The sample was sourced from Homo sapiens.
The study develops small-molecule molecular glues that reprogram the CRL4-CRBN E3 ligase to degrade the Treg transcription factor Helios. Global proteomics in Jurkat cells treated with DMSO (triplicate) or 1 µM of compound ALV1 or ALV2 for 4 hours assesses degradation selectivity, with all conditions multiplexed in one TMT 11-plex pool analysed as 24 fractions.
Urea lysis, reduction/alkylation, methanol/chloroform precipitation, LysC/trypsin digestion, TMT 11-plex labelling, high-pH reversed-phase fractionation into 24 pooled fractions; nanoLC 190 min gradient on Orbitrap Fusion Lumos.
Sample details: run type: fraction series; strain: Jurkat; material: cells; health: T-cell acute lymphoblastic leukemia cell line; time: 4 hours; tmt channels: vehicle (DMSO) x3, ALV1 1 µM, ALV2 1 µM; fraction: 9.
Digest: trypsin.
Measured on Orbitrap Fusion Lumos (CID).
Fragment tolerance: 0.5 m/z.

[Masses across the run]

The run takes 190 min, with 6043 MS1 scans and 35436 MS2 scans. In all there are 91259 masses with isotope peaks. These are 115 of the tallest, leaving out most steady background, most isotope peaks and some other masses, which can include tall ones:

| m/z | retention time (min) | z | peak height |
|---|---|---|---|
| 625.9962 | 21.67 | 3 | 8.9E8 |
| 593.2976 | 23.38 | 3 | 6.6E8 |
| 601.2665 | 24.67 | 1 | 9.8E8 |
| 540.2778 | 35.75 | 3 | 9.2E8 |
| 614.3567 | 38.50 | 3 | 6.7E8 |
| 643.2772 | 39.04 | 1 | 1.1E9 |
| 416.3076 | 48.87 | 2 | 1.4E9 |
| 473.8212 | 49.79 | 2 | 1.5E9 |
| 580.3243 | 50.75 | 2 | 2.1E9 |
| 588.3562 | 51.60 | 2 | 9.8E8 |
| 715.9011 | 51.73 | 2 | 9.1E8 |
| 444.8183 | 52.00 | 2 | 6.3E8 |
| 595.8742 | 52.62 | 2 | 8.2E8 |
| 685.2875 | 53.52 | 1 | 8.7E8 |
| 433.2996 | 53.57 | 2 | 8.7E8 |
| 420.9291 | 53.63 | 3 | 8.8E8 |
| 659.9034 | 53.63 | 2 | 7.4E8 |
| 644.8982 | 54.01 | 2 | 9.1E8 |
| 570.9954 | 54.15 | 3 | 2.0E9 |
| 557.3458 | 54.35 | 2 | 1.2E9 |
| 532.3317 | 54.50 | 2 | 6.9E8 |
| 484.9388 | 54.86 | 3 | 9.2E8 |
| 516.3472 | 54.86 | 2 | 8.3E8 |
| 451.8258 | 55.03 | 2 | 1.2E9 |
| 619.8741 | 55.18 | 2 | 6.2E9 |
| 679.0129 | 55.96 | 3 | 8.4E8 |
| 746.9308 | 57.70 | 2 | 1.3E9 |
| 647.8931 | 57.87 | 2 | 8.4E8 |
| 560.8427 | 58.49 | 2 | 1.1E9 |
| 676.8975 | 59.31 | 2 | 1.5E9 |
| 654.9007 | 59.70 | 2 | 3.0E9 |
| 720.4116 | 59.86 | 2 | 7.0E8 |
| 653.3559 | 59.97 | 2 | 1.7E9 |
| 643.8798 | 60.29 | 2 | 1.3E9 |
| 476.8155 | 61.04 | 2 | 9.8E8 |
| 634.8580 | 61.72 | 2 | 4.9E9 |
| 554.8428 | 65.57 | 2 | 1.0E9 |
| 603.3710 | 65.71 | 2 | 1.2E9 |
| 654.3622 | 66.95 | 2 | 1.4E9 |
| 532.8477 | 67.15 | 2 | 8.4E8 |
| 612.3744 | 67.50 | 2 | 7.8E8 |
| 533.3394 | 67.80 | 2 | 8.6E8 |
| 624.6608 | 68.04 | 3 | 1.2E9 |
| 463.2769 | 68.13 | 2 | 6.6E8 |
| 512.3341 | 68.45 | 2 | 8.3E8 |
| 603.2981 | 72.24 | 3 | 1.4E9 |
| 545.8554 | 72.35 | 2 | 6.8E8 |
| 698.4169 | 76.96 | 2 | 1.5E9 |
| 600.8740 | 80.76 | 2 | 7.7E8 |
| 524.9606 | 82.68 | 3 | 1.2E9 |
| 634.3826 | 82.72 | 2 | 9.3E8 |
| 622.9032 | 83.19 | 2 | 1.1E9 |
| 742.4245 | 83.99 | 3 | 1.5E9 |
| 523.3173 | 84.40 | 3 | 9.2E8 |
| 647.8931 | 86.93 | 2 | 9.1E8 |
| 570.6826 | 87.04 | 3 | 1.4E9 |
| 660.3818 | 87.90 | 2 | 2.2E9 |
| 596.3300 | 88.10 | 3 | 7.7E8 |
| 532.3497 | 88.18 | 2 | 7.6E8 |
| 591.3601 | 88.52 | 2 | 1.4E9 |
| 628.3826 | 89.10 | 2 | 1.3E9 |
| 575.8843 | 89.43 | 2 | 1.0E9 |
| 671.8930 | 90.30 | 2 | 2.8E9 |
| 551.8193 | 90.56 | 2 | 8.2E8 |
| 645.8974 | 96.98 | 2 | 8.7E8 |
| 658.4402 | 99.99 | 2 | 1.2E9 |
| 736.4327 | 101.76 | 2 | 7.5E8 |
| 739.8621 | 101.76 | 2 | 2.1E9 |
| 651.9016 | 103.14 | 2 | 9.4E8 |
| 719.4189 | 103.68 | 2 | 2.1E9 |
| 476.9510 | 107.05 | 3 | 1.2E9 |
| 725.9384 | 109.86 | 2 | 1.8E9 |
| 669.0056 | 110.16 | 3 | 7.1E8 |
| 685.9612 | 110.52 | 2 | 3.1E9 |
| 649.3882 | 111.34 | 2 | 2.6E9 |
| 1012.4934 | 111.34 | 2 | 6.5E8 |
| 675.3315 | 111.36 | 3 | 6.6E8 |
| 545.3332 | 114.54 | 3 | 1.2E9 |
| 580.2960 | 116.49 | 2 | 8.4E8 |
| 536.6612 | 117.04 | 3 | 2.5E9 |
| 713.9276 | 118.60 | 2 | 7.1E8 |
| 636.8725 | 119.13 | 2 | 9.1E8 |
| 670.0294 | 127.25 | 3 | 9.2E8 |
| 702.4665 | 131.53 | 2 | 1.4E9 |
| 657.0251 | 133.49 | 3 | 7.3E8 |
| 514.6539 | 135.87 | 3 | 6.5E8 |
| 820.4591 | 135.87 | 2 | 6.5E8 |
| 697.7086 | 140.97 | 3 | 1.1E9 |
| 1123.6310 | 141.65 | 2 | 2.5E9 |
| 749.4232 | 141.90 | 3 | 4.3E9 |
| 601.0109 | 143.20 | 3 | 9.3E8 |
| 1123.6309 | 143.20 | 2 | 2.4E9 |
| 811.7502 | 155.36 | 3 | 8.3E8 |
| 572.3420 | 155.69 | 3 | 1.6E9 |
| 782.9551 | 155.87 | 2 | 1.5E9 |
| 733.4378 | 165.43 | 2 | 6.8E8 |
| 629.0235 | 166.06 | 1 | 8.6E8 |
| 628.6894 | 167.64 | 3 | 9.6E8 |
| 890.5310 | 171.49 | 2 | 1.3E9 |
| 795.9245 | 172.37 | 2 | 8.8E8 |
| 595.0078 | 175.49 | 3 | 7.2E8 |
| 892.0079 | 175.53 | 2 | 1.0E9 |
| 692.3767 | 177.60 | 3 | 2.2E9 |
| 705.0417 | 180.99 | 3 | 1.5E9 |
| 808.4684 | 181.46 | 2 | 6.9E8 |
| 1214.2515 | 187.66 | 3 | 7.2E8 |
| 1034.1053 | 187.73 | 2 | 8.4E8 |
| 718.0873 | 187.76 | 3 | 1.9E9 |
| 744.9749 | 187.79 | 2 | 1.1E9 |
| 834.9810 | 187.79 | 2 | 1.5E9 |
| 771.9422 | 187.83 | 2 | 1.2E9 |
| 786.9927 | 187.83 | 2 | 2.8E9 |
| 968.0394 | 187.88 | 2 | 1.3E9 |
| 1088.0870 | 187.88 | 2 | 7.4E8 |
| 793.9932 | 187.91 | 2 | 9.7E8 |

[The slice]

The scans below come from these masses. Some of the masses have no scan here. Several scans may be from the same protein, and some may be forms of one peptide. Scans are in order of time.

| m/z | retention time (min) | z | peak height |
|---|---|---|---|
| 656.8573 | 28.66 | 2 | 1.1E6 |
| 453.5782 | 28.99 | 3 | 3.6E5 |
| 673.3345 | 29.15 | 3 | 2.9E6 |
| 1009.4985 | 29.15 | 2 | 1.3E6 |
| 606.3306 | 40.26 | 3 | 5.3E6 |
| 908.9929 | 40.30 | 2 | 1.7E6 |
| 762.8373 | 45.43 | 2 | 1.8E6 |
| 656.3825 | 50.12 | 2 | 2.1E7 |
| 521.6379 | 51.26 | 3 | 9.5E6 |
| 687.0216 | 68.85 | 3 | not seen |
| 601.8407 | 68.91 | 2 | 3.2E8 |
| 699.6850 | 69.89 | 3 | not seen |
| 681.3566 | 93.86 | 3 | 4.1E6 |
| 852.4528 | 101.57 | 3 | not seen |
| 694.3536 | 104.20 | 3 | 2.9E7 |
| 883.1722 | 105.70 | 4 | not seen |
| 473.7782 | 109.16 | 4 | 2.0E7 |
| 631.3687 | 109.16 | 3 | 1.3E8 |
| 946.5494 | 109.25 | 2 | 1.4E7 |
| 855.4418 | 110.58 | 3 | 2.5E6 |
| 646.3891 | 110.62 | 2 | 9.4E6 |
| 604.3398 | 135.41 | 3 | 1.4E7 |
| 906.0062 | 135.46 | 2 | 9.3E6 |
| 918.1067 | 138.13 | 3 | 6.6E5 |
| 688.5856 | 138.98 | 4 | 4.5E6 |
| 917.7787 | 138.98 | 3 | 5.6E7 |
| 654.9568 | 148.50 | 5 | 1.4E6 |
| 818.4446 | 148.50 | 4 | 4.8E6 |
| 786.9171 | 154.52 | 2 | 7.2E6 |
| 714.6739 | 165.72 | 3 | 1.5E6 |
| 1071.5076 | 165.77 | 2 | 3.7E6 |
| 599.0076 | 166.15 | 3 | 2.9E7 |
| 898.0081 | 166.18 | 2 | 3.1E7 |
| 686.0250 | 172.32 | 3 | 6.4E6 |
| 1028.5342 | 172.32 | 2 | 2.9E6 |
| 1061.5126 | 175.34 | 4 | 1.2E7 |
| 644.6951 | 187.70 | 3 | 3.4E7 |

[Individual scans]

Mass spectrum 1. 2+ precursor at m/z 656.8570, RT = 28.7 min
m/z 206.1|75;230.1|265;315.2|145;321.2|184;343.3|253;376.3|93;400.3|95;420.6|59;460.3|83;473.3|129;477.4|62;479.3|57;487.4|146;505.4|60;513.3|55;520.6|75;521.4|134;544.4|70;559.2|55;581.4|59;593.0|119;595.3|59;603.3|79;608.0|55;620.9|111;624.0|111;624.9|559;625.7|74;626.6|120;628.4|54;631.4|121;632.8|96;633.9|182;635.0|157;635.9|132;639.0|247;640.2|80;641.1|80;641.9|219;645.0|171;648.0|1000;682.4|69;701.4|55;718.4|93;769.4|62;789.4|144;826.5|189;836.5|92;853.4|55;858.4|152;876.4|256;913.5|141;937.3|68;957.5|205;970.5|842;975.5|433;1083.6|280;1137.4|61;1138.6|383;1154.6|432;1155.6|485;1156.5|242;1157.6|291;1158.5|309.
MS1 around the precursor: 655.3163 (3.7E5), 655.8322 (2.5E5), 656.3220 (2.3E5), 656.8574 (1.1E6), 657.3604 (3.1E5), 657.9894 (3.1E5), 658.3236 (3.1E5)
Suggested sequence: [TMT6plex]-LGSGSSASVYR, near certain, 99%
Fragment assignments:
* 648.0 = parent-H2O++
* 970.5 = y10+
* 975.5 = b9+
* 1138.6 = b10+
* 876.4 = b8+
* 343.3 = b1+
* 957.5 = b9-H2O+
* 826.5 = y8+
* 321.2 = y2-NH3+
* 858.4 = b8-H2O+
* 487.4 = b3+
* 315.2 = a1+
* 789.4 = b7+
* 913.5 = y9+
* 631.4 = b5+
* 400.3 = b2+
* 718.4 = b6+
* 603.3 = a5+
* 544.4 = b4+
* 682.4 = y6+
* 769.4 = y7+
* 595.3 = y5+
* 701.4 = b6-NH3+

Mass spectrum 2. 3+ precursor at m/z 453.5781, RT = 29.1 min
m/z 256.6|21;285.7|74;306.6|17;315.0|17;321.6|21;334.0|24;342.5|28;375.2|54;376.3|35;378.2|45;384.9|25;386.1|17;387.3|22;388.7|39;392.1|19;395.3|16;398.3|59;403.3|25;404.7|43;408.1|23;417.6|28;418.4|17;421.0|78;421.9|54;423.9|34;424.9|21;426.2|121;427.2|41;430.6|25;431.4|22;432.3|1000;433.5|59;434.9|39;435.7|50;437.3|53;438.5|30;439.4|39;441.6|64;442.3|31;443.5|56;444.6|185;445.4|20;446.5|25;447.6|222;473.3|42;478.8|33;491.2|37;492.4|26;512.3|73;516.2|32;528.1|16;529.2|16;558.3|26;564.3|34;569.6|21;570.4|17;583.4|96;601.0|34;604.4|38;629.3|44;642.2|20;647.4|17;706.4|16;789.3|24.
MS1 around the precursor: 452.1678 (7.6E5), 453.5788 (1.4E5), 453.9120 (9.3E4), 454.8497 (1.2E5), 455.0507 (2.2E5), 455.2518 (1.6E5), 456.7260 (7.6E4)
Suggested sequence: [TMT6plex]-VNWM[Oxidation]AHTVR, near certain, 98%
Fragment assignments:
* 447.6 = parent-H2O+++
* 426.2 = b2-NH3+
* 583.4 = y5+
* 512.3 = y4+
* 375.2 = y3+
* 629.3 = b3+
* 427.2 = b2-NH3+ iso1

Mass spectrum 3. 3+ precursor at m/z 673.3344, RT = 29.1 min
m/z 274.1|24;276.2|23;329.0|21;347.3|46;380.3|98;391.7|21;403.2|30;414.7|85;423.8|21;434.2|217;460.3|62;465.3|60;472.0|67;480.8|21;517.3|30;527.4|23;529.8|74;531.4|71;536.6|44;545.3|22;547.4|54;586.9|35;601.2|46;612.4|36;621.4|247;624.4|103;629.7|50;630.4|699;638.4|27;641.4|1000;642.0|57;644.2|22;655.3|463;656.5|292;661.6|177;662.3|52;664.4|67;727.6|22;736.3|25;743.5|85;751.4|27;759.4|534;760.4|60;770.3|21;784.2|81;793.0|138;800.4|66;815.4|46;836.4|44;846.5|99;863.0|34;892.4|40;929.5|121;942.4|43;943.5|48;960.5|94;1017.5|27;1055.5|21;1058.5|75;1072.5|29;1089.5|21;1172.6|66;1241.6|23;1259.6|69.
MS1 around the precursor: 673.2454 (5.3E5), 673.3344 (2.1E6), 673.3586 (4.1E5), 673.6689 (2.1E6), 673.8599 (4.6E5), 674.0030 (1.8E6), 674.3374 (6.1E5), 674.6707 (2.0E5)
Suggested sequence: [TMT6plex]-TEPVSGEENSPDISATR, near certain, 99%
Fragment assignments:
* 630.4 = b10++
* 759.4 = y7+
* 621.4 = b10-H2O++
* 434.2 = y4+
* 793.0 = b13++
* 929.5 = b7+
* 846.5 = y8+
* 380.3 = y7++
* 960.5 = y9+
* 414.7 = y8-H2O++
* 743.5 = b5+
* 784.2 = b13-H2O++
* 1058.5 = b8+
* 529.8 = b8++
* 1259.6 = b10+
* 1172.6 = b9+
* 460.3 = b2+
* 760.4 = y7+ iso1
* 547.4 = y5+
* 943.5 = y9-NH3+
* 347.3 = y3+
* 942.4 = y9-H2O+
* 586.9 = b9++
* 1072.5 = y10-NH3+
* 1241.6 = b10-H2O+
* 276.2 = y2+
* 545.3 = y10++
* 480.8 = y9++
* 423.8 = y8++
* 1089.5 = y10+

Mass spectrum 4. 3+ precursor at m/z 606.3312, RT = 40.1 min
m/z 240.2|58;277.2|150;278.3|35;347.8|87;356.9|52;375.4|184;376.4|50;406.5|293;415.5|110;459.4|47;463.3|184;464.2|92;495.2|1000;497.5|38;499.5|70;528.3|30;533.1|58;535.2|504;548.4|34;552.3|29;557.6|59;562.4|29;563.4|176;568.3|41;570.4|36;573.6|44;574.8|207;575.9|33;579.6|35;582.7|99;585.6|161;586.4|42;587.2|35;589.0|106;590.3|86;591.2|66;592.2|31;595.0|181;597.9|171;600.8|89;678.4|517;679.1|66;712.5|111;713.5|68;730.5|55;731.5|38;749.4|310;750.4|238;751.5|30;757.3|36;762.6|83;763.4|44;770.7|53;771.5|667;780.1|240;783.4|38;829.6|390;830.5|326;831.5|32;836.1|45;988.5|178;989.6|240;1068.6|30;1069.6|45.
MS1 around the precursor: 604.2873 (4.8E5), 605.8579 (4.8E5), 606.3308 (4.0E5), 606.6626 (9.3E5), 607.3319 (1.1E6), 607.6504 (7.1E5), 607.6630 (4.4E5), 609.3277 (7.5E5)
Suggested sequence: [TMT6plex]-SAAPSSVPAAPPGPEPR, very likely, 90%
Fragment assignments:
* 495.2 = y10++
* 535.2 = b10++
* 829.6 = b7+
* 749.4 = y7+
* 375.4 = y7++
* 988.5 = y10+
* 712.5 = b6-H2O+
* 415.5 = b7++
* 499.5 = b9++
* 730.5 = b6+
* 459.4 = b3+
* 1068.6 = b10+

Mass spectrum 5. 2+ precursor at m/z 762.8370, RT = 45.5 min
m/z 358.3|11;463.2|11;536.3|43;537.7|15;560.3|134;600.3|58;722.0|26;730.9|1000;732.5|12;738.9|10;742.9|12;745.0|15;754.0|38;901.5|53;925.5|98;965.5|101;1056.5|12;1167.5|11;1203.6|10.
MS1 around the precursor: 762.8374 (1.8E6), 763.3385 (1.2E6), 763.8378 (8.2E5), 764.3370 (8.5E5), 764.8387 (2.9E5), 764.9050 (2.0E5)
Suggested sequence: [TMT6plex]-QSN[Deamidated]SYDMFM[Oxidation]R, very likely, 95%
Fragment assignments:
* 560.3 = b3+
* 965.5 = y7+
* 925.5 = b6+
* 600.3 = y4+
* 754.0 = parent-H2O++
* 1056.5 = b7+
* 358.3 = b1+
* 1203.6 = b8+

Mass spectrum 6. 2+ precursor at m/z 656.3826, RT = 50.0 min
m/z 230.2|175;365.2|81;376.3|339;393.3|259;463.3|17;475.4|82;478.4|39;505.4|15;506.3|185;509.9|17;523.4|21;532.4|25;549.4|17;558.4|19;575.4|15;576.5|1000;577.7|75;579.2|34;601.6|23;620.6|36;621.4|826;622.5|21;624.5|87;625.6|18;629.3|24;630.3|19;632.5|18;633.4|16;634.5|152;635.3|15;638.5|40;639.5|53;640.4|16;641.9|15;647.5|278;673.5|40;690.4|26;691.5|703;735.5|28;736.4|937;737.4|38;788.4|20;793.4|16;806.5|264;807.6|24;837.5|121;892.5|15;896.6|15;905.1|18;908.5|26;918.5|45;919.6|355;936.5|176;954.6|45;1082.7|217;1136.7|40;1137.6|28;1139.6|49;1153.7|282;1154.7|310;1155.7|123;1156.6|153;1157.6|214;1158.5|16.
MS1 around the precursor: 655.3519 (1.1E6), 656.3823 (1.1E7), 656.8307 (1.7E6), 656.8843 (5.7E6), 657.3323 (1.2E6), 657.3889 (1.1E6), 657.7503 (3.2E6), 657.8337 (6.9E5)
Suggested sequence: [TMT6plex]-YIDDTVK[TMT6plex], near certain, 99%
Fragment assignments:
* 576.5 = y3+
* 736.4 = b4+
* 621.4 = b3+
* 691.5 = y4+
* 919.6 = y6+
* 376.3 = y1+
* 647.5 = parent-H2O++
* 806.5 = y5+
* 393.3 = b1+
* 506.3 = b2+
* 936.5 = b6+
* 837.5 = b5+
* 475.4 = y2+
* 365.2 = a1+
* 577.7 = y3+ iso1
* 918.5 = b6-H2O+
* 673.5 = y4-H2O+
* 478.4 = a2+
* 737.4 = b4+ iso1
* 908.5 = a6+
* 807.6 = y5+ iso1
* 622.5 = b3+ iso1
* 788.4 = y5-H2O+

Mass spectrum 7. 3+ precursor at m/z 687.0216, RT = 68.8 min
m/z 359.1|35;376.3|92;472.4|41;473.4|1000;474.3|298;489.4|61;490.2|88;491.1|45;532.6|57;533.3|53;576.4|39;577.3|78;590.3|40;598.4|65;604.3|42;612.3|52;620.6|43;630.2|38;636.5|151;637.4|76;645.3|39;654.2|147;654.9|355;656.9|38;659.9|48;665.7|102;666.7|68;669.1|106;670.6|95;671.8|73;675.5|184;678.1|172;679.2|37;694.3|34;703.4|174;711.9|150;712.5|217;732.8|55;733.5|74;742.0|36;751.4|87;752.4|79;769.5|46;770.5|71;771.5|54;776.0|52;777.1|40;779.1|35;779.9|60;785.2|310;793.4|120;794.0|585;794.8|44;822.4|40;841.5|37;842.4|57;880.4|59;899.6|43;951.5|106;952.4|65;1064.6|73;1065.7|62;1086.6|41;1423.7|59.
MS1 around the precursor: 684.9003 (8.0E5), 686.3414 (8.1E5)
Suggested sequence: [TMT6plex]-M[Oxidation]ISTGSELNEDYPK[TMT6plex] isolated at M+1, very likely, 95%
Fragment assignments:
* 473.4 = y2+
* 785.2 = y12++
* 474.3 = y2+ iso1
* 636.5 = y3+
* 711.9 = b11++
* 654.2 = b10++
* 793.4 = b12++
* 951.5 = b7+
* 376.3 = y1+
* 490.2 = b2+
* 751.4 = y4+
* 577.3 = b3+
* 637.4 = y3+ iso1
* 733.5 = y4-H2O+
* 1064.6 = b8+
* 952.4 = b7+ iso1
* 1065.7 = b8+ iso1
* 880.4 = y5+
* 822.4 = b6+
* 841.5 = y13++

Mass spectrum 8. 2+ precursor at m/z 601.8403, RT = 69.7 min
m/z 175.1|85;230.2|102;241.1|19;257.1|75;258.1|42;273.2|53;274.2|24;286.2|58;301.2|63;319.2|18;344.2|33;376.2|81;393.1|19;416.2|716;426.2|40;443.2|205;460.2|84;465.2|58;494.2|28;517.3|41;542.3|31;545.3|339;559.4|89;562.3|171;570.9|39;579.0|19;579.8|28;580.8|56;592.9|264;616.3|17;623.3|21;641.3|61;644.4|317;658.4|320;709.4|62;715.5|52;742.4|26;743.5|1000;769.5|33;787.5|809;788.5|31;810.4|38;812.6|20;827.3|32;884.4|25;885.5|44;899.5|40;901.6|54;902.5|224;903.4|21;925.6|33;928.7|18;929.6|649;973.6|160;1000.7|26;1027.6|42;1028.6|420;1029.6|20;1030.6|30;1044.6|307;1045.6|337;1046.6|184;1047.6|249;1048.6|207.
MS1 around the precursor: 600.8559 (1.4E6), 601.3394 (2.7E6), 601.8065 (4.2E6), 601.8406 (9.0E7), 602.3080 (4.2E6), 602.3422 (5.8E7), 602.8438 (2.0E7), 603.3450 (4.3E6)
Suggested sequence: [TMT6plex]-ADEVVWVR, near certain, 99%
Fragment assignments:
* 743.5 = b5+
* 787.5 = y6+
* 416.2 = b2+
* 929.6 = b6+
* 1028.6 = b7+
* 545.3 = b3+
* 658.4 = y5+
* 644.4 = b4+
* 592.9 = parent-H2O++
* 902.5 = y7+
* 443.2 = y3-NH3+
* 559.4 = y4+
* 175.1 = y1+
* 460.2 = y3+
* 257.1 = y2-NH3+
* 301.2 = b1+
* 641.3 = y5-NH3+
* 901.6 = a6+
* 273.2 = a1+
* 715.5 = a5+
* 885.5 = y7-NH3+
* 517.3 = a3+
* 769.5 = y6-H2O+
* 788.5 = y6+ iso1
* 542.3 = y4-NH3+
* 1000.7 = a7+
* 884.4 = y7-H2O+
* 274.2 = y2+
* 903.4 = y7+ iso1
* 1029.6 = b7+ iso1

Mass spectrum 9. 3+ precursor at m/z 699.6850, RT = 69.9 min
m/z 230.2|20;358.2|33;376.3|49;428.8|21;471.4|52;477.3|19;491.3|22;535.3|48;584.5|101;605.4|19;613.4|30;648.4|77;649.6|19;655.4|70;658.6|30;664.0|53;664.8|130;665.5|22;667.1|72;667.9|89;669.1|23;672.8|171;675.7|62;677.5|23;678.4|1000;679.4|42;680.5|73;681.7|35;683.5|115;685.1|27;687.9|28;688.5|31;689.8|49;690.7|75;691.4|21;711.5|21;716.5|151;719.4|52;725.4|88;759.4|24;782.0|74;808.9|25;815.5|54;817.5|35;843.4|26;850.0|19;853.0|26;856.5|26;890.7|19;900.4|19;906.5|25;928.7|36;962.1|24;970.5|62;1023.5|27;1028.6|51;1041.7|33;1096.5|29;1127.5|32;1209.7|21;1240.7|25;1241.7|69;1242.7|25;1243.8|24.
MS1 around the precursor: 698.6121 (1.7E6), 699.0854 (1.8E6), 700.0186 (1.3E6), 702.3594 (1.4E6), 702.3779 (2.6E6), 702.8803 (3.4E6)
Suggested sequence: [TMT6plex]-SSFEYGQVNHALAAAM[Oxidation]R, near certain, 99%
Fragment assignments:
* 716.5 = b11-H2O++
* 725.4 = b11++
* 648.4 = y6+
* 782.0 = b12++
* 680.5 = b4+
* 1241.7 = b9+
* 970.5 = y9+
* 719.4 = y7+
* 1028.6 = b7+
* 376.3 = a2+
* 817.5 = b13++
* 1127.5 = b8+
* 853.0 = b14++
* 843.4 = b5+
* 856.5 = y8+
* 1242.7 = b9+ iso1
* 962.1 = b16++
* 428.8 = y8++
* 900.4 = b6+

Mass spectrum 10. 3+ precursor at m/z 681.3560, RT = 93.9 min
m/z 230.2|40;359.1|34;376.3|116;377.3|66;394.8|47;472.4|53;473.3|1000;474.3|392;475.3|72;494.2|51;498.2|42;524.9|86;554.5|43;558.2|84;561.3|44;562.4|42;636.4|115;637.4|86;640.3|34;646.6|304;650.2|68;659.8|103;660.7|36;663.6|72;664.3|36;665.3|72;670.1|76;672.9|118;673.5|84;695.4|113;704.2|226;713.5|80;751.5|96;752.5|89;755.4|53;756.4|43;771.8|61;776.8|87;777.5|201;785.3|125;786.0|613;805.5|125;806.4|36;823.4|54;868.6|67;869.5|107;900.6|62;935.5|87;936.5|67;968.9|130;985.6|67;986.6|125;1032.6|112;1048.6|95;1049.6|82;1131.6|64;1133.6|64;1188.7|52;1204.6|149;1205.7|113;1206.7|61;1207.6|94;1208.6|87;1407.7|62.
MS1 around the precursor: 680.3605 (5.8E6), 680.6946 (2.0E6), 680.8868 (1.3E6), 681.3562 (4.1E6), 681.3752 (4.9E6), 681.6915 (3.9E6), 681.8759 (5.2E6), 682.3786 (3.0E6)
Suggested sequence: [TMT6plex]-MISTGSELNEDYPK[TMT6plex], near certain, 99%
Fragment assignments:
* 473.3 = y2+
* 646.6 = b10++
* 704.2 = b11++
* 785.3 = b12++ or y12++
* 376.3 = y1+
* 636.4 = y3+
* 751.5 = y4+
* 1048.6 = b8+
* 935.5 = b7+
* 524.9 = b8++
* 561.3 = b3+
* 554.5 = y7++

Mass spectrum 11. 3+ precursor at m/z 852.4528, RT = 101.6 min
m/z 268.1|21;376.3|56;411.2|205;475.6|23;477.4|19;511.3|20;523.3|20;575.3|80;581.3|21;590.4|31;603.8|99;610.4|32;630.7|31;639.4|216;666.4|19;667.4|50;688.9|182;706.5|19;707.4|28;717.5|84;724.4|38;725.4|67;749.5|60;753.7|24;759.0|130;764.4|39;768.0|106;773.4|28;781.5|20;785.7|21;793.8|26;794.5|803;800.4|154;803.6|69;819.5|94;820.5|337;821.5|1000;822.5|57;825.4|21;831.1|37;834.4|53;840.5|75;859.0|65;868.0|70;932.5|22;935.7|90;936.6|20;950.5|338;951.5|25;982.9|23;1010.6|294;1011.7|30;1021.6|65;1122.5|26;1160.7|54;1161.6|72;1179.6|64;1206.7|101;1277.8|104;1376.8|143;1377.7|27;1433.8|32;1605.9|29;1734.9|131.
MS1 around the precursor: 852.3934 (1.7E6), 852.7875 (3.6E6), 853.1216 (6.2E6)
Suggested sequence: [TMT6plex]-SEEPGAPLPVAVGTAEPGGSM[Oxidation]K[TMT6plex], near certain, 99%
Fragment assignments:
* 821.5 = y6+
* 794.5 = b15-H2O++
* 950.5 = y7+
* 1010.6 = b8+
* 639.4 = b11++
* 411.2 = y6++
* 688.9 = b12++
* 800.4 = b6+
* 1376.8 = b12+
* 1734.9 = b16+
* 759.0 = b14-H2O++
* 768.0 = b14++
* 1277.8 = b11+
* 1206.7 = b10+
* 603.8 = b10++
* 717.5 = b13++
* 575.3 = b3+
* 1161.6 = y10-H2O+
* 868.0 = b16++
* 1021.6 = y8+
* 859.0 = b16-H2O++
* 1179.6 = y10+
* 822.5 = y6+ iso1
* 376.3 = y1+
* 667.4 = y4+
* 764.4 = y14-H2O++
* 724.4 = y5+
* 610.4 = y3+
* 1433.8 = b13+
* 590.4 = y10++
* 1011.7 = b8+ iso1
* 1605.9 = b15+
* 773.4 = y14++
* 707.4 = y5-NH3+
* 1377.7 = b12+ iso1
* 1122.5 = y9+
* 951.5 = y7+ iso1
* 932.5 = y7-H2O+
* 523.3 = y2+
* 511.3 = y8++

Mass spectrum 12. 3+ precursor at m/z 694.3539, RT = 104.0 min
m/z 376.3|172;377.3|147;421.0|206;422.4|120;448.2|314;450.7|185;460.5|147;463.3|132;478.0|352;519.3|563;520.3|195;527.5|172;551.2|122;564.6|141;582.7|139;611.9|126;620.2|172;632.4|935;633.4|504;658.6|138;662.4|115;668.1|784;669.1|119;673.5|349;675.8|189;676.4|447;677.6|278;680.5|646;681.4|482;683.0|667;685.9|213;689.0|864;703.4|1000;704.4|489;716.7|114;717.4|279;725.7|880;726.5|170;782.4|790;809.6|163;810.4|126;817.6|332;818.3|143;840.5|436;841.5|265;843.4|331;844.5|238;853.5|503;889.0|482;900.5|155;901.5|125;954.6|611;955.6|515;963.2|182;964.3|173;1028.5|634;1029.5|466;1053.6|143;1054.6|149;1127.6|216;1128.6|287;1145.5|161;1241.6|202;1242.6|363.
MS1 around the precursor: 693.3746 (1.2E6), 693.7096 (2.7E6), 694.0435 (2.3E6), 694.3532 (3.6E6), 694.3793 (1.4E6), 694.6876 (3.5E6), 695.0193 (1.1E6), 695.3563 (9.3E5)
Relative to scan 9, this peptide measures about 15.99 Da lighter. Recurring here: that scan's b5+, b6+, b7+, b8+, b9+, b11++, b12++ and b13++. Shifted by that mass, divided by the ion's charge: that scan's y6+ to 632.4, y7+ to 703.4, y8+ to 840.5, y8++ to 421.0, y9+ to 954.6.
Suggested sequence: [TMT6plex]-SSFEYGQVNHALAAAMR, near certain, 99%
Fragment assignments:
* 703.4 = y7+
* 632.4 = y6+
* 725.7 = b11++
* 782.4 = b12++
* 680.5 = b4+
* 1028.5 = b7+
* 954.6 = y9+
* 519.3 = y5+
* 633.4 = y6+ iso1
* 704.4 = y7+ iso1
* 1029.5 = b7+ iso1
* 840.5 = y8+
* 478.0 = y9++
* 817.6 = b13++
* 843.4 = b5+
* 448.2 = y4+
* 841.5 = y8+ iso1
* 1127.6 = b8+
* 421.0 = y8++
* 1241.6 = b9+
* 520.3 = y5+ iso1
* 376.3 = a2+
* 527.5 = y10++
* 900.5 = b6+
* 377.3 = y3+
* 1053.6 = y10+
* 564.6 = b8++
* 551.2 = b3+
* 662.4 = b4-H2O+

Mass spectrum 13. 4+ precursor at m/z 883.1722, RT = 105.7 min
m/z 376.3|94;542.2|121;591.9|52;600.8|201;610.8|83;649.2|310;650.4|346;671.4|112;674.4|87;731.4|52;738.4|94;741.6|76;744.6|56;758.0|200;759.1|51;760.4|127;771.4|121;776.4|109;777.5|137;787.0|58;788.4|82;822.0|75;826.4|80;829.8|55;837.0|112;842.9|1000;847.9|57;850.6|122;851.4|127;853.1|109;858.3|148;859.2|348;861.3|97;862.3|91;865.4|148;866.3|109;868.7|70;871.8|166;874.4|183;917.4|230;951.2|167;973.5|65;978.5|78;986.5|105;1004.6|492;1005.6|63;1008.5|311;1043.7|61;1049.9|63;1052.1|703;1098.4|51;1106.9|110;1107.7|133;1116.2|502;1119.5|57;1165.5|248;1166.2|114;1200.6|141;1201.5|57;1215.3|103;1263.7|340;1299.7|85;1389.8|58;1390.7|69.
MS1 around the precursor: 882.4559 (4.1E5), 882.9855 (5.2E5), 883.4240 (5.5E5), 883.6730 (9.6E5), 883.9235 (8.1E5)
Suggested sequence: [TMT6plex]-DISEGGESPVVQSDEEEVQVDTALATSHTDR, very likely, 90%
Fragment assignments:
* 842.9 = y23+++
* 1052.1 = y19++
* 1116.2 = y20++
* 1004.6 = b8+
* 650.4 = b11++
* 1263.7 = y23++
* 1008.5 = y18++
* 1165.5 = y21++
* 917.4 = b7+
* 951.2 = y17++
* 1200.6 = b10+
* 777.5 = y21+++
* 760.4 = a6+
* 986.5 = b8-H2O+
* 1215.3 = y22++
* 674.4 = b4+
* 1299.7 = b11+
* 788.4 = b6+
* 822.0 = y15++
* 1005.6 = b8+ iso1
* 1201.5 = b10+ iso1
* 744.6 = y20+++
* 731.4 = b5+

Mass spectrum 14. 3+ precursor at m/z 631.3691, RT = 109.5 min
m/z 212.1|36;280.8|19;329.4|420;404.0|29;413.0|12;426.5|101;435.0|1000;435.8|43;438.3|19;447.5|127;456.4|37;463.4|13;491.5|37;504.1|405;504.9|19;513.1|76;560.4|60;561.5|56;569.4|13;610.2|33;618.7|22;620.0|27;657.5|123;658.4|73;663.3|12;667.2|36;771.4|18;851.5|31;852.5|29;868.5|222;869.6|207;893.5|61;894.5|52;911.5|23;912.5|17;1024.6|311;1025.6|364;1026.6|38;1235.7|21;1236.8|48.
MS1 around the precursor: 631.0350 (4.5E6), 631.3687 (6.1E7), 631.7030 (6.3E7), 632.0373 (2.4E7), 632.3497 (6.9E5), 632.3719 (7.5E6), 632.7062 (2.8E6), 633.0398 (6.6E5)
Suggested sequence: [TMT6plex]-LPEPSASLPNPPSK[TMT6plex], near certain, 99%
Fragment assignments:
* 435.0 = y6++
* 329.4 = y4++
* 504.1 = b8-H2O++
* 1024.6 = b8+
* 868.5 = y6+
* 447.5 = b7-H2O++
* 657.5 = y4+
* 513.1 = b8++
* 893.5 = b7-H2O+
* 560.4 = y3+
* 456.4 = b7++
* 491.5 = y7++
* 667.2 = b11++
* 851.5 = y6-NH3+
* 911.5 = b7+
* 1235.7 = b10+
* 771.4 = y5+
* 912.5 = b7+ iso1
* 569.4 = b3+
* 463.4 = y2+

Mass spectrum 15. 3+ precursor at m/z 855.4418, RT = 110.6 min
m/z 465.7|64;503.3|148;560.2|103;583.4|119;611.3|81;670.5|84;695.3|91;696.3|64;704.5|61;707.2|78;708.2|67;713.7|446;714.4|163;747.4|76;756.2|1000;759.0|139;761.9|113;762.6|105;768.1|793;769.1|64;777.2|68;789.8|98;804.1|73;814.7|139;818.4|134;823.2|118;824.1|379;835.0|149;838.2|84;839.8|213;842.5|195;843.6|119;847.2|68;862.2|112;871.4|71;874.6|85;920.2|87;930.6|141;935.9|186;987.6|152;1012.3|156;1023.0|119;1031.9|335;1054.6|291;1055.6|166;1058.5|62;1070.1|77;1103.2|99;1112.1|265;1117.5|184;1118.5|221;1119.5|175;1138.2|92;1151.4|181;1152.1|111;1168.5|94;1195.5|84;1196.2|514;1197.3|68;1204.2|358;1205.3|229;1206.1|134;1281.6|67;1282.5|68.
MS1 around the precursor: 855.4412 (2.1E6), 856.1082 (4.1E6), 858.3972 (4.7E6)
Suggested sequence: [TMT6plex]-LC[Carbamidomethyl]PIEPDK[TMT6plex]SELENSGFDR, near certain, 98%
Fragment assignments:
* 756.2 = y11++
* 1031.9 = y16++
* 1054.6 = b7+
* 842.5 = b5+
* 1055.6 = b7+ iso1
* 503.3 = b2+
* 814.7 = b10++
* 843.6 = b5+ iso1
* 862.2 = y13++ or b11-H2O++
* 1138.2 = b16++
* 695.3 = y6+
* 1195.5 = b17++

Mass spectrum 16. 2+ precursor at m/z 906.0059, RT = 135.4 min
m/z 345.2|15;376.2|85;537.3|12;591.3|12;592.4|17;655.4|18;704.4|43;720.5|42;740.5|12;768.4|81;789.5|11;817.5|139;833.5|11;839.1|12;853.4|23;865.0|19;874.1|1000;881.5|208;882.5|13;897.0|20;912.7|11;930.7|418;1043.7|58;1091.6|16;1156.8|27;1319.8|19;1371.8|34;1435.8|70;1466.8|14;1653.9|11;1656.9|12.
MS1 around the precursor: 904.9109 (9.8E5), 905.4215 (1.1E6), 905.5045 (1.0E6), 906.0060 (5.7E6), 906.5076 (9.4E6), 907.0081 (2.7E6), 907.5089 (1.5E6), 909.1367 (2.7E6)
Suggested sequence: [TMT6plex]-DM[Oxidation]YLIPLGATDK[TMT6plex], near certain, 99%
Fragment assignments:
* 930.7 = y7+
* 881.5 = b5+
* 376.2 = y1+
* 768.4 = b4+
* 1435.8 = b11+
* 1043.7 = y8+
* 720.5 = y5+
* 1156.8 = y9+
* 853.4 = a5+
* 897.0 = parent-H2O++
* 655.4 = b3+
* 592.4 = y3+
* 1091.6 = b7+
* 345.2 = b1+
* 882.5 = b5+ iso1

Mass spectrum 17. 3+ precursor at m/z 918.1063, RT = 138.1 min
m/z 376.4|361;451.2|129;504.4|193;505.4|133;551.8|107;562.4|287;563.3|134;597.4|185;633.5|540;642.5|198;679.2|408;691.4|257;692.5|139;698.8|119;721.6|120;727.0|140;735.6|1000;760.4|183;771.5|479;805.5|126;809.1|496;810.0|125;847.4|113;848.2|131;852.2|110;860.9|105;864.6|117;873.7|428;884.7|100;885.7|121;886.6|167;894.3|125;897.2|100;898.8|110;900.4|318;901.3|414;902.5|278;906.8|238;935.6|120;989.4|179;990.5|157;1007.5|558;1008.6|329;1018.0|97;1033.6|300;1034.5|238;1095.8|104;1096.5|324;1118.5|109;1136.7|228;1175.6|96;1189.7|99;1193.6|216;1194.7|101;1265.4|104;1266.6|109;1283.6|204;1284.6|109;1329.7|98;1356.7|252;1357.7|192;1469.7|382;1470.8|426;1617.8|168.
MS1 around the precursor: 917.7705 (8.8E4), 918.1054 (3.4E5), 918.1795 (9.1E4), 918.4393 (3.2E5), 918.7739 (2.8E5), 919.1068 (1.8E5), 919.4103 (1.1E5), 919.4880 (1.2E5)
Suggested sequence: [TMT6plex]-SESNLSSVC[Carbamidomethyl]YIFESN[Deamidated]NEGEK[TMT6plex], very likely, 85%; [TMT6plex]-SESNLSSVC[Carbamidomethyl]YIFESNN[Deamidated]EGEK[TMT6plex], long shot, 10%
The site of the modification is ambiguous.
Fragment assignments (first sequence):
* 735.6 = b11++
* 1007.5 = y7+
* 809.1 = b12++
* 771.5 = y11-H2O++
* 873.7 = b13++
* 1470.8 = b11+ iso1
* 679.2 = b10++
* 1469.7 = b11+
* 376.4 = y1+
* 1008.6 = y7+ iso1
* 1033.6 = b8+
* 562.4 = y3+
* 691.4 = y4+
* 1356.7 = b10+
* 1034.5 = b8+ iso1
* 1136.7 = y8+
* 1193.6 = b9+
* 1283.6 = y9+
* 642.5 = y9++
* 504.4 = y7++
* 1357.7 = b10+ iso1
* 760.4 = b5+
* 692.5 = y4+ iso1
* 563.3 = y3+ iso1
* 505.4 = y2+
* 805.5 = y5+
* 698.8 = y10++
* 864.6 = b13-H2O++
* 847.4 = b6+
* 1284.6 = y9+ iso1
* 1118.5 = y8-H2O+
* 1266.6 = y9-NH3+
* 860.9 = y12++
* 1194.7 = b9+ iso1
* 1175.6 = b9-H2O+

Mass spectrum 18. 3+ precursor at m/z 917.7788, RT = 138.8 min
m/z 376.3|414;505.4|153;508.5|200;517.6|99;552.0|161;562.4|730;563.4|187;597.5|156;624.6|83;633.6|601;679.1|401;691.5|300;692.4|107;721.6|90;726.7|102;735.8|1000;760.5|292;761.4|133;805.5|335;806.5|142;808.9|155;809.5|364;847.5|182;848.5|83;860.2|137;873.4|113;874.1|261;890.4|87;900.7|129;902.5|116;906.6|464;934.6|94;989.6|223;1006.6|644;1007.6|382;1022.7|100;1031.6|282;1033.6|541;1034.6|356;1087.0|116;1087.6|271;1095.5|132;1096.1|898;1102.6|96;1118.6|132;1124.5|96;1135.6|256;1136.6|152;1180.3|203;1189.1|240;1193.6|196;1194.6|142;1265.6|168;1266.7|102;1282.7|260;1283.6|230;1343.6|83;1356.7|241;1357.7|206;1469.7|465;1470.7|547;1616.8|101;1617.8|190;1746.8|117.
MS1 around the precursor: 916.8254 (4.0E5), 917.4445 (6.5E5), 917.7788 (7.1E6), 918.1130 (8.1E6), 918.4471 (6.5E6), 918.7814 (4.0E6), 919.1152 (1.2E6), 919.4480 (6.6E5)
Relative to scan 17, this peptide measures about 0.98 Da lighter. The peaks in common include scan 17's b11++, b12++, b13++, y1+, y2+, y3+, y4+ and y5+.
Suggested sequence: [TMT6plex]-SESNLSSVC[Carbamidomethyl]YIFESNNEGEK[TMT6plex], near certain, 99%
Fragment assignments:
* 735.8 = b11++
* 562.4 = y3+
* 1006.6 = y7+
* 1033.6 = b8+
* 1469.7 = b11+
* 906.6 = a7+
* 376.3 = y1+
* 679.1 = b10++
* 1007.6 = y7+ iso1
* 1034.6 = b8+ iso1
* 805.5 = y5+
* 691.5 = y4+
* 760.5 = b5+
* 1282.7 = y9+
* 1135.6 = y8+
* 1356.7 = b10+
* 1283.6 = y9+ iso1
* 989.6 = y7-NH3+
* 1357.7 = b10+ iso1
* 1193.6 = b9+
* 563.4 = y3+ iso1
* 847.5 = b6+
* 1265.6 = y9-NH3+
* 597.5 = b9++
* 808.9 = b12++
* 505.4 = y2+
* 1136.6 = y8+ iso1
* 806.5 = y5+ iso1
* 1194.6 = b9+ iso1
* 860.2 = y12++
* 761.4 = b5+ iso1
* 1118.6 = y8-NH3+
* 1095.5 = b17++
* 900.7 = y13-H2O++
* 902.5 = y6-NH3+
* 873.4 = b13++
* 692.4 = y4+ iso1
* 1266.7 = y9-NH3+ iso1
* 1616.8 = b12+
* 934.6 = b7+
* 848.5 = b6+ iso1

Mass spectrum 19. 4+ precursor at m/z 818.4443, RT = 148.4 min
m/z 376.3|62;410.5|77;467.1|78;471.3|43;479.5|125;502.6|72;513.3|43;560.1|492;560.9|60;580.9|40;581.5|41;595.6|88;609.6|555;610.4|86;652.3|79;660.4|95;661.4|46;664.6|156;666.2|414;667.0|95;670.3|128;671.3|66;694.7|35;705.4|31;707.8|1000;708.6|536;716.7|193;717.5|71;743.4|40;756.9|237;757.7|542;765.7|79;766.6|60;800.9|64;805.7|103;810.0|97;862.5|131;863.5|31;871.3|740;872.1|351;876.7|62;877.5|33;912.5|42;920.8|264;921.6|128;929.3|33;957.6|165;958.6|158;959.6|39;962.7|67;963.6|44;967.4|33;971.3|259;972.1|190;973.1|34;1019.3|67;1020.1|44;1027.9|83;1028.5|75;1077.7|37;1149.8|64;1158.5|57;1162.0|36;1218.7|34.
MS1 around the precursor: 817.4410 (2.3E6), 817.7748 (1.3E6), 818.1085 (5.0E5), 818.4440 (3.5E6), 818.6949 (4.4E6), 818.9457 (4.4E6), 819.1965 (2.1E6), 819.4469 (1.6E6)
Suggested sequence: [TMT6plex]-LQPHNLADVLTVNPDSPASDPTVFHK[TMT6plex], near certain, 99%
Fragment assignments:
* 871.3 = y14++ or b14++
* 609.6 = b9++
* 560.1 = b8++
* 666.2 = b10++
* 920.8 = y15++
* 971.3 = y16++
* 756.9 = y19+++ or b12-H2O++
* 716.7 = b11++
* 957.6 = y6+
* 664.6 = y10++
* 479.5 = y6++
* 660.4 = y3+
* 1027.9 = y17++
* 376.3 = y1+
* 661.4 = y3+ iso1
* 513.3 = y2+
* 471.3 = b2+
* 929.3 = b15++
* 705.4 = b4+

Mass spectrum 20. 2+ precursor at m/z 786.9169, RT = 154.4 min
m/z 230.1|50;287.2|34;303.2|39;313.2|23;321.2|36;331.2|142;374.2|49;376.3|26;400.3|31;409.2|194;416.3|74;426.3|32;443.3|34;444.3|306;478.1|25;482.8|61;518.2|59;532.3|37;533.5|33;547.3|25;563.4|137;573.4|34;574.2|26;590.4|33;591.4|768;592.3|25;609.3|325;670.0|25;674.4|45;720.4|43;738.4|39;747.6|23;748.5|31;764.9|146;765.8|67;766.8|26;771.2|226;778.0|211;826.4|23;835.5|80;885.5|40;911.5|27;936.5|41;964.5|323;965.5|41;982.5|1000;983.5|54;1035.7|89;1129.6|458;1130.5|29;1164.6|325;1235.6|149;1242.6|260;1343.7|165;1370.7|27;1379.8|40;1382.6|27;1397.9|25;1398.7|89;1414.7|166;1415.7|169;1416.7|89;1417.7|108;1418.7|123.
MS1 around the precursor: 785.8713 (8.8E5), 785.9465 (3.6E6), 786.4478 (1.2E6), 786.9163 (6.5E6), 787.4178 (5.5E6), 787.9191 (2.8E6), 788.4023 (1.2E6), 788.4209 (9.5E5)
Suggested sequence: [TMT6plex]-TLFPFEAEAYR, near certain, 99%
Fragment assignments:
* 982.5 = y8+
* 591.4 = b3+
* 1129.6 = y9+
* 609.3 = y5+
* 1164.6 = b8+
* 964.5 = b6+
* 444.3 = b2+
* 1242.6 = y10+
* 778.0 = parent-H2O++
* 409.2 = y3+
* 1235.6 = b9+
* 331.2 = b1+
* 563.4 = a3+
* 1035.7 = b7+
* 1398.7 = b10+
* 835.5 = b5+
* 416.3 = a2+
* 983.5 = y8+ iso1
* 720.4 = y6-H2O+
* 885.5 = y7+
* 738.4 = y6+
* 303.2 = a1+
* 321.2 = y2-NH3+
* 443.3 = y7++
* 573.4 = b3-H2O+
* 426.3 = b2-H2O+
* 1130.5 = y9+ iso1
* 1370.7 = a10+

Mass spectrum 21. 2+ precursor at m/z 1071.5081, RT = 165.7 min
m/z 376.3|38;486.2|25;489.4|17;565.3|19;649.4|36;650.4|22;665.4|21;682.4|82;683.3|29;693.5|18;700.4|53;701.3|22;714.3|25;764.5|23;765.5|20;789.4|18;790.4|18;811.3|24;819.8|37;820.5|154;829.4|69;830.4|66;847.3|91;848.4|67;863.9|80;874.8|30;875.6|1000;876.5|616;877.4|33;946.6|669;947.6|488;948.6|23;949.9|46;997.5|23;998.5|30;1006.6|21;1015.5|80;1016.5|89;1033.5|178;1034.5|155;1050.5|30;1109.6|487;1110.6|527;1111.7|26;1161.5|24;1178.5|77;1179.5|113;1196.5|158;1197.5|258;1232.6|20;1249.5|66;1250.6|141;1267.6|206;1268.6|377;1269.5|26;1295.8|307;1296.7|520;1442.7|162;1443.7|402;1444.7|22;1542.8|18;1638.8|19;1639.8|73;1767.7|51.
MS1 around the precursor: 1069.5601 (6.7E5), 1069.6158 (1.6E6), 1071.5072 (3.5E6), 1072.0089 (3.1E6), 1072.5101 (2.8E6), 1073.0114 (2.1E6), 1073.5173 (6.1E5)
Suggested sequence: EDGDSPVFWYAPEC[Carbamidomethyl]LK[TMT6plex], near certain, 99%
Fragment assignments:
* 875.6 = y5+
* 946.6 = y6+
* 876.5 = y5+ iso1
* 947.6 = y6+ iso1
* 1109.6 = y7+
* 1295.8 = y8+
* 1267.6 = b11+
* 1033.5 = b9+
* 1442.7 = y9+
* 1196.5 = b10+
* 1250.6 = b11-NH3+
* 1179.5 = b10-NH3+
* 847.3 = b8+
* 1016.5 = b9-NH3+
* 682.4 = b7-H2O+
* 863.9 = y12++
* 1015.5 = b9-H2O+
* 1178.5 = b10-H2O+
* 829.4 = b8-H2O+
* 1249.5 = b11-H2O+
* 700.4 = b7+
* 376.3 = y1+
* 649.4 = y3+
* 486.2 = b5-H2O+
* 701.3 = b7+ iso1
* 489.4 = y2+

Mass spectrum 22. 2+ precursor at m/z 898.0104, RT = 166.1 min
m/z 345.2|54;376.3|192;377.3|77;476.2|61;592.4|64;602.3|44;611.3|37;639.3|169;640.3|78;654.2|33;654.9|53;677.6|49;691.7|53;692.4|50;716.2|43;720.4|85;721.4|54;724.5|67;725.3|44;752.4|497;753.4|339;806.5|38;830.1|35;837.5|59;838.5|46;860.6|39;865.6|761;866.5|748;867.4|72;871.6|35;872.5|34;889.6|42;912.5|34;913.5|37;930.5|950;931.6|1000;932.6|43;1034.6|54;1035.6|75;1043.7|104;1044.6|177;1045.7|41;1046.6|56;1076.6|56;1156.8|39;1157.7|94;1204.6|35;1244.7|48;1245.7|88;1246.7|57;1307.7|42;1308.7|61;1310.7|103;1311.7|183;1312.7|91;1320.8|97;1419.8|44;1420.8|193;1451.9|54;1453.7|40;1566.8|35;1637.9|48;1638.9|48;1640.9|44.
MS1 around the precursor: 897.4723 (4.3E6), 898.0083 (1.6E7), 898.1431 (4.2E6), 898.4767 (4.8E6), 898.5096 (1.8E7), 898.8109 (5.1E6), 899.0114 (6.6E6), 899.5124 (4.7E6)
Relative to scan 16, this peptide measures about 15.99 Da lighter. The peaks in common include scan 16's b1+, y1+, y3+, y5+, y7+, y8+ and y9+. Shifted by that mass: scan 16's b3+ to 639.3, b4+ to 752.4, b5+ to 865.6, b11+ to 1419.8.
Suggested sequence: [TMT6plex]-DMYLIPLGATDK[TMT6plex], near certain, 99%
Fragment assignments:
* 930.5 = y7+
* 865.6 = b5+
* 752.4 = b4+
* 376.3 = y1+
* 639.3 = b3+
* 1043.7 = y8+
* 720.4 = y5+
* 640.3 = b3+ iso1
* 724.5 = a4+
* 592.4 = y3+
* 476.2 = b2+
* 837.5 = a5+
* 345.2 = b1+
* 1419.8 = b11+
* 1156.8 = y9+
* 611.3 = a3+
* 913.5 = y7-NH3+
* 912.5 = y7-H2O+

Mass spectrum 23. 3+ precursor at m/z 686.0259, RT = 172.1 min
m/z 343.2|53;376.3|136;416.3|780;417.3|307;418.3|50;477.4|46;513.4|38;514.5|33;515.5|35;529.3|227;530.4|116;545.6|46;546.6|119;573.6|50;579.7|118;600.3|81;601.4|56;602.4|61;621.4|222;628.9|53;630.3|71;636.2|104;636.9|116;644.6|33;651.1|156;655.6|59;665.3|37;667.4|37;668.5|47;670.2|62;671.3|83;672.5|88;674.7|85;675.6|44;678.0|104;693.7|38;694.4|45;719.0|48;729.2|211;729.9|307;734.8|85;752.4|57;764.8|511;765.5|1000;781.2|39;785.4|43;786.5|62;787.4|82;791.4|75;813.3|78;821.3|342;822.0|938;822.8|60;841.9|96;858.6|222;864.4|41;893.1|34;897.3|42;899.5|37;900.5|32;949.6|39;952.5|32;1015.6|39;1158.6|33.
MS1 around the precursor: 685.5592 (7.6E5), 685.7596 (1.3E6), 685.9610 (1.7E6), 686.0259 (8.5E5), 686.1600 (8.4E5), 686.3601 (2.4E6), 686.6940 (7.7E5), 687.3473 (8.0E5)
Suggested sequence: [TMT6plex]-GPELC[Carbamidomethyl]LEELDAAIPGSR, very likely, 90%
Fragment assignments:
* 416.3 = y4+
* 764.8 = b12++
* 821.3 = b13++
* 417.3 = y4+ iso1
* 529.3 = y5+
* 729.2 = b11++
* 579.7 = y11++ or b8++
* 636.2 = y12++ or b9++
* 671.3 = y7+
* 600.3 = y6+
* 513.4 = b3+

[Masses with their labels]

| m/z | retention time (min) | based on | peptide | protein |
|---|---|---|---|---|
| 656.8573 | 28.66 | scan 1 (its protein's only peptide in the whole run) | [TMT6plex]-LGSGSSASVYR | UHMK1 (rests on one peptide) |
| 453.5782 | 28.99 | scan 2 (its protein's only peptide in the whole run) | [TMT6plex]-VNWM[Oxidation]AHTVR | PIK3CB (rests on one peptide) |
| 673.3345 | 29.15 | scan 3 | [TMT6plex]-TEPVSGEENSPDISATR | USP37 |
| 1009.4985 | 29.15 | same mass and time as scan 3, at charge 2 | [TMT6plex]-TEPVSGEENSPDISATR | USP37 |
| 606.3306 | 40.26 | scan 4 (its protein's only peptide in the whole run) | [TMT6plex]-SAAPSSVPAAPPGPEPR | FAM110C (rests on one peptide) |
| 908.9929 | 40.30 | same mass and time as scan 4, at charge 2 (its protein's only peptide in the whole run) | [TMT6plex]-SAAPSSVPAAPPGPEPR | FAM110C (rests on one peptide) |
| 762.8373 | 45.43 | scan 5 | [TMT6plex]-QSN[Deamidated]SYDMFM[Oxidation]R | DARS1 |
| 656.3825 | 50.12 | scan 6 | [TMT6plex]-YIDDTVK[TMT6plex] | PHF3 |
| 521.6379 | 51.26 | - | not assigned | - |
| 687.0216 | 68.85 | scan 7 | [TMT6plex]-M[Oxidation]ISTGSELNEDYPK[TMT6plex] isolated at M+1 | USP37 |
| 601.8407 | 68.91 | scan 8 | [TMT6plex]-ADEVVWVR | DARS1 |
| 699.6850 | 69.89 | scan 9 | [TMT6plex]-SSFEYGQVNHALAAAM[Oxidation]R | TUBGCP2 |
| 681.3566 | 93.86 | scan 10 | [TMT6plex]-MISTGSELNEDYPK[TMT6plex] | USP37 |
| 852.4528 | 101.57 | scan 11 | [TMT6plex]-SEEPGAPLPVAVGTAEPGGSM[Oxidation]K[TMT6plex] | SMTN |
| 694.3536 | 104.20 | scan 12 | [TMT6plex]-SSFEYGQVNHALAAAMR | TUBGCP2 |
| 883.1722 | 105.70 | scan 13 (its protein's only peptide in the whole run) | [TMT6plex]-DISEGGESPVVQSDEEEVQVDTALATSHTDR | DTNBP1 (rests on one peptide) |
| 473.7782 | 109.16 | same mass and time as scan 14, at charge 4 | [TMT6plex]-LPEPSASLPNPPSK[TMT6plex] | RNASEH2B |
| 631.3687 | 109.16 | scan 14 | [TMT6plex]-LPEPSASLPNPPSK[TMT6plex] | RNASEH2B |
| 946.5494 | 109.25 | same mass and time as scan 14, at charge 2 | [TMT6plex]-LPEPSASLPNPPSK[TMT6plex] | RNASEH2B |
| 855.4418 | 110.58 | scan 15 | [TMT6plex]-LC[Carbamidomethyl]PIEPDK[TMT6plex]SELENSGFDR | USP37 |
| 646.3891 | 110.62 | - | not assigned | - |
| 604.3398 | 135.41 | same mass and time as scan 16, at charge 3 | [TMT6plex]-DM[Oxidation]YLIPLGATDK[TMT6plex] | PHF3 |
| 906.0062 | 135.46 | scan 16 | [TMT6plex]-DM[Oxidation]YLIPLGATDK[TMT6plex] | PHF3 |
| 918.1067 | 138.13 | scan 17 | [TMT6plex]-SESNLSSVC[Carbamidomethyl]YIFESN[Deamidated]NEGEK[TMT6plex] (site uncertain) | APPL1 |
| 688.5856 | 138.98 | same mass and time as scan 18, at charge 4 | [TMT6plex]-SESNLSSVC[Carbamidomethyl]YIFESNNEGEK[TMT6plex] | APPL1 |
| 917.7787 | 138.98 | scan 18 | [TMT6plex]-SESNLSSVC[Carbamidomethyl]YIFESNNEGEK[TMT6plex] | APPL1 |
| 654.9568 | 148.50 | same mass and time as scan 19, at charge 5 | [TMT6plex]-LQPHNLADVLTVNPDSPASDPTVFHK[TMT6plex] | TYK2 |
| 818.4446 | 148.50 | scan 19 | [TMT6plex]-LQPHNLADVLTVNPDSPASDPTVFHK[TMT6plex] | TYK2 |
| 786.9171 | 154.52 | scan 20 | [TMT6plex]-TLFPFEAEAYR | ATR |
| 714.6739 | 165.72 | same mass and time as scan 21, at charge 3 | EDGDSPVFWYAPEC[Carbamidomethyl]LK[TMT6plex] | TYK2 |
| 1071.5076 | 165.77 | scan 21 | EDGDSPVFWYAPEC[Carbamidomethyl]LK[TMT6plex] | TYK2 |
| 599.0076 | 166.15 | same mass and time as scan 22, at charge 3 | [TMT6plex]-DMYLIPLGATDK[TMT6plex] | PHF3 |
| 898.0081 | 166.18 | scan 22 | [TMT6plex]-DMYLIPLGATDK[TMT6plex] | PHF3 |
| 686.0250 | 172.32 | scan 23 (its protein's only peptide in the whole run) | [TMT6plex]-GPELC[Carbamidomethyl]LEELDAAIPGSR | KIF7 (rests on one peptide) |
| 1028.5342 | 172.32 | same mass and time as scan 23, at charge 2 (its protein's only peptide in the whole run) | [TMT6plex]-GPELC[Carbamidomethyl]LEELDAAIPGSR | KIF7 (rests on one peptide) |
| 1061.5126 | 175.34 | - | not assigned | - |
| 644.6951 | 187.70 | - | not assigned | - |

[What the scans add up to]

- Scans 3, 7, 10 and 15: 3 peptides of Ubiquitin carboxyl-terminal hydrolase 37 (USP37, Q86T82). These scans cover residues 208-221, 453-469 and 685-702 of its 979 residues.
- Scans 5 and 8: 2 peptides of Aspartate--tRNA ligase, cytoplasmic (DARS1, P14868). These scans cover residues 56-63 and 412-421 of its 501 residues.
- Scans 6, 16 and 22: 2 peptides of PHD finger protein 3 (PHF3, Q92576). These scans cover residues 818-824 and 1310-1321 of its 2039 residues.
- Scans 19 and 21: 2 peptides of Non-receptor tyrosine-protein kinase TYK2 (TYK2, P29597). These scans cover residues 869-894 and 1059-1074 of its 1187 residues.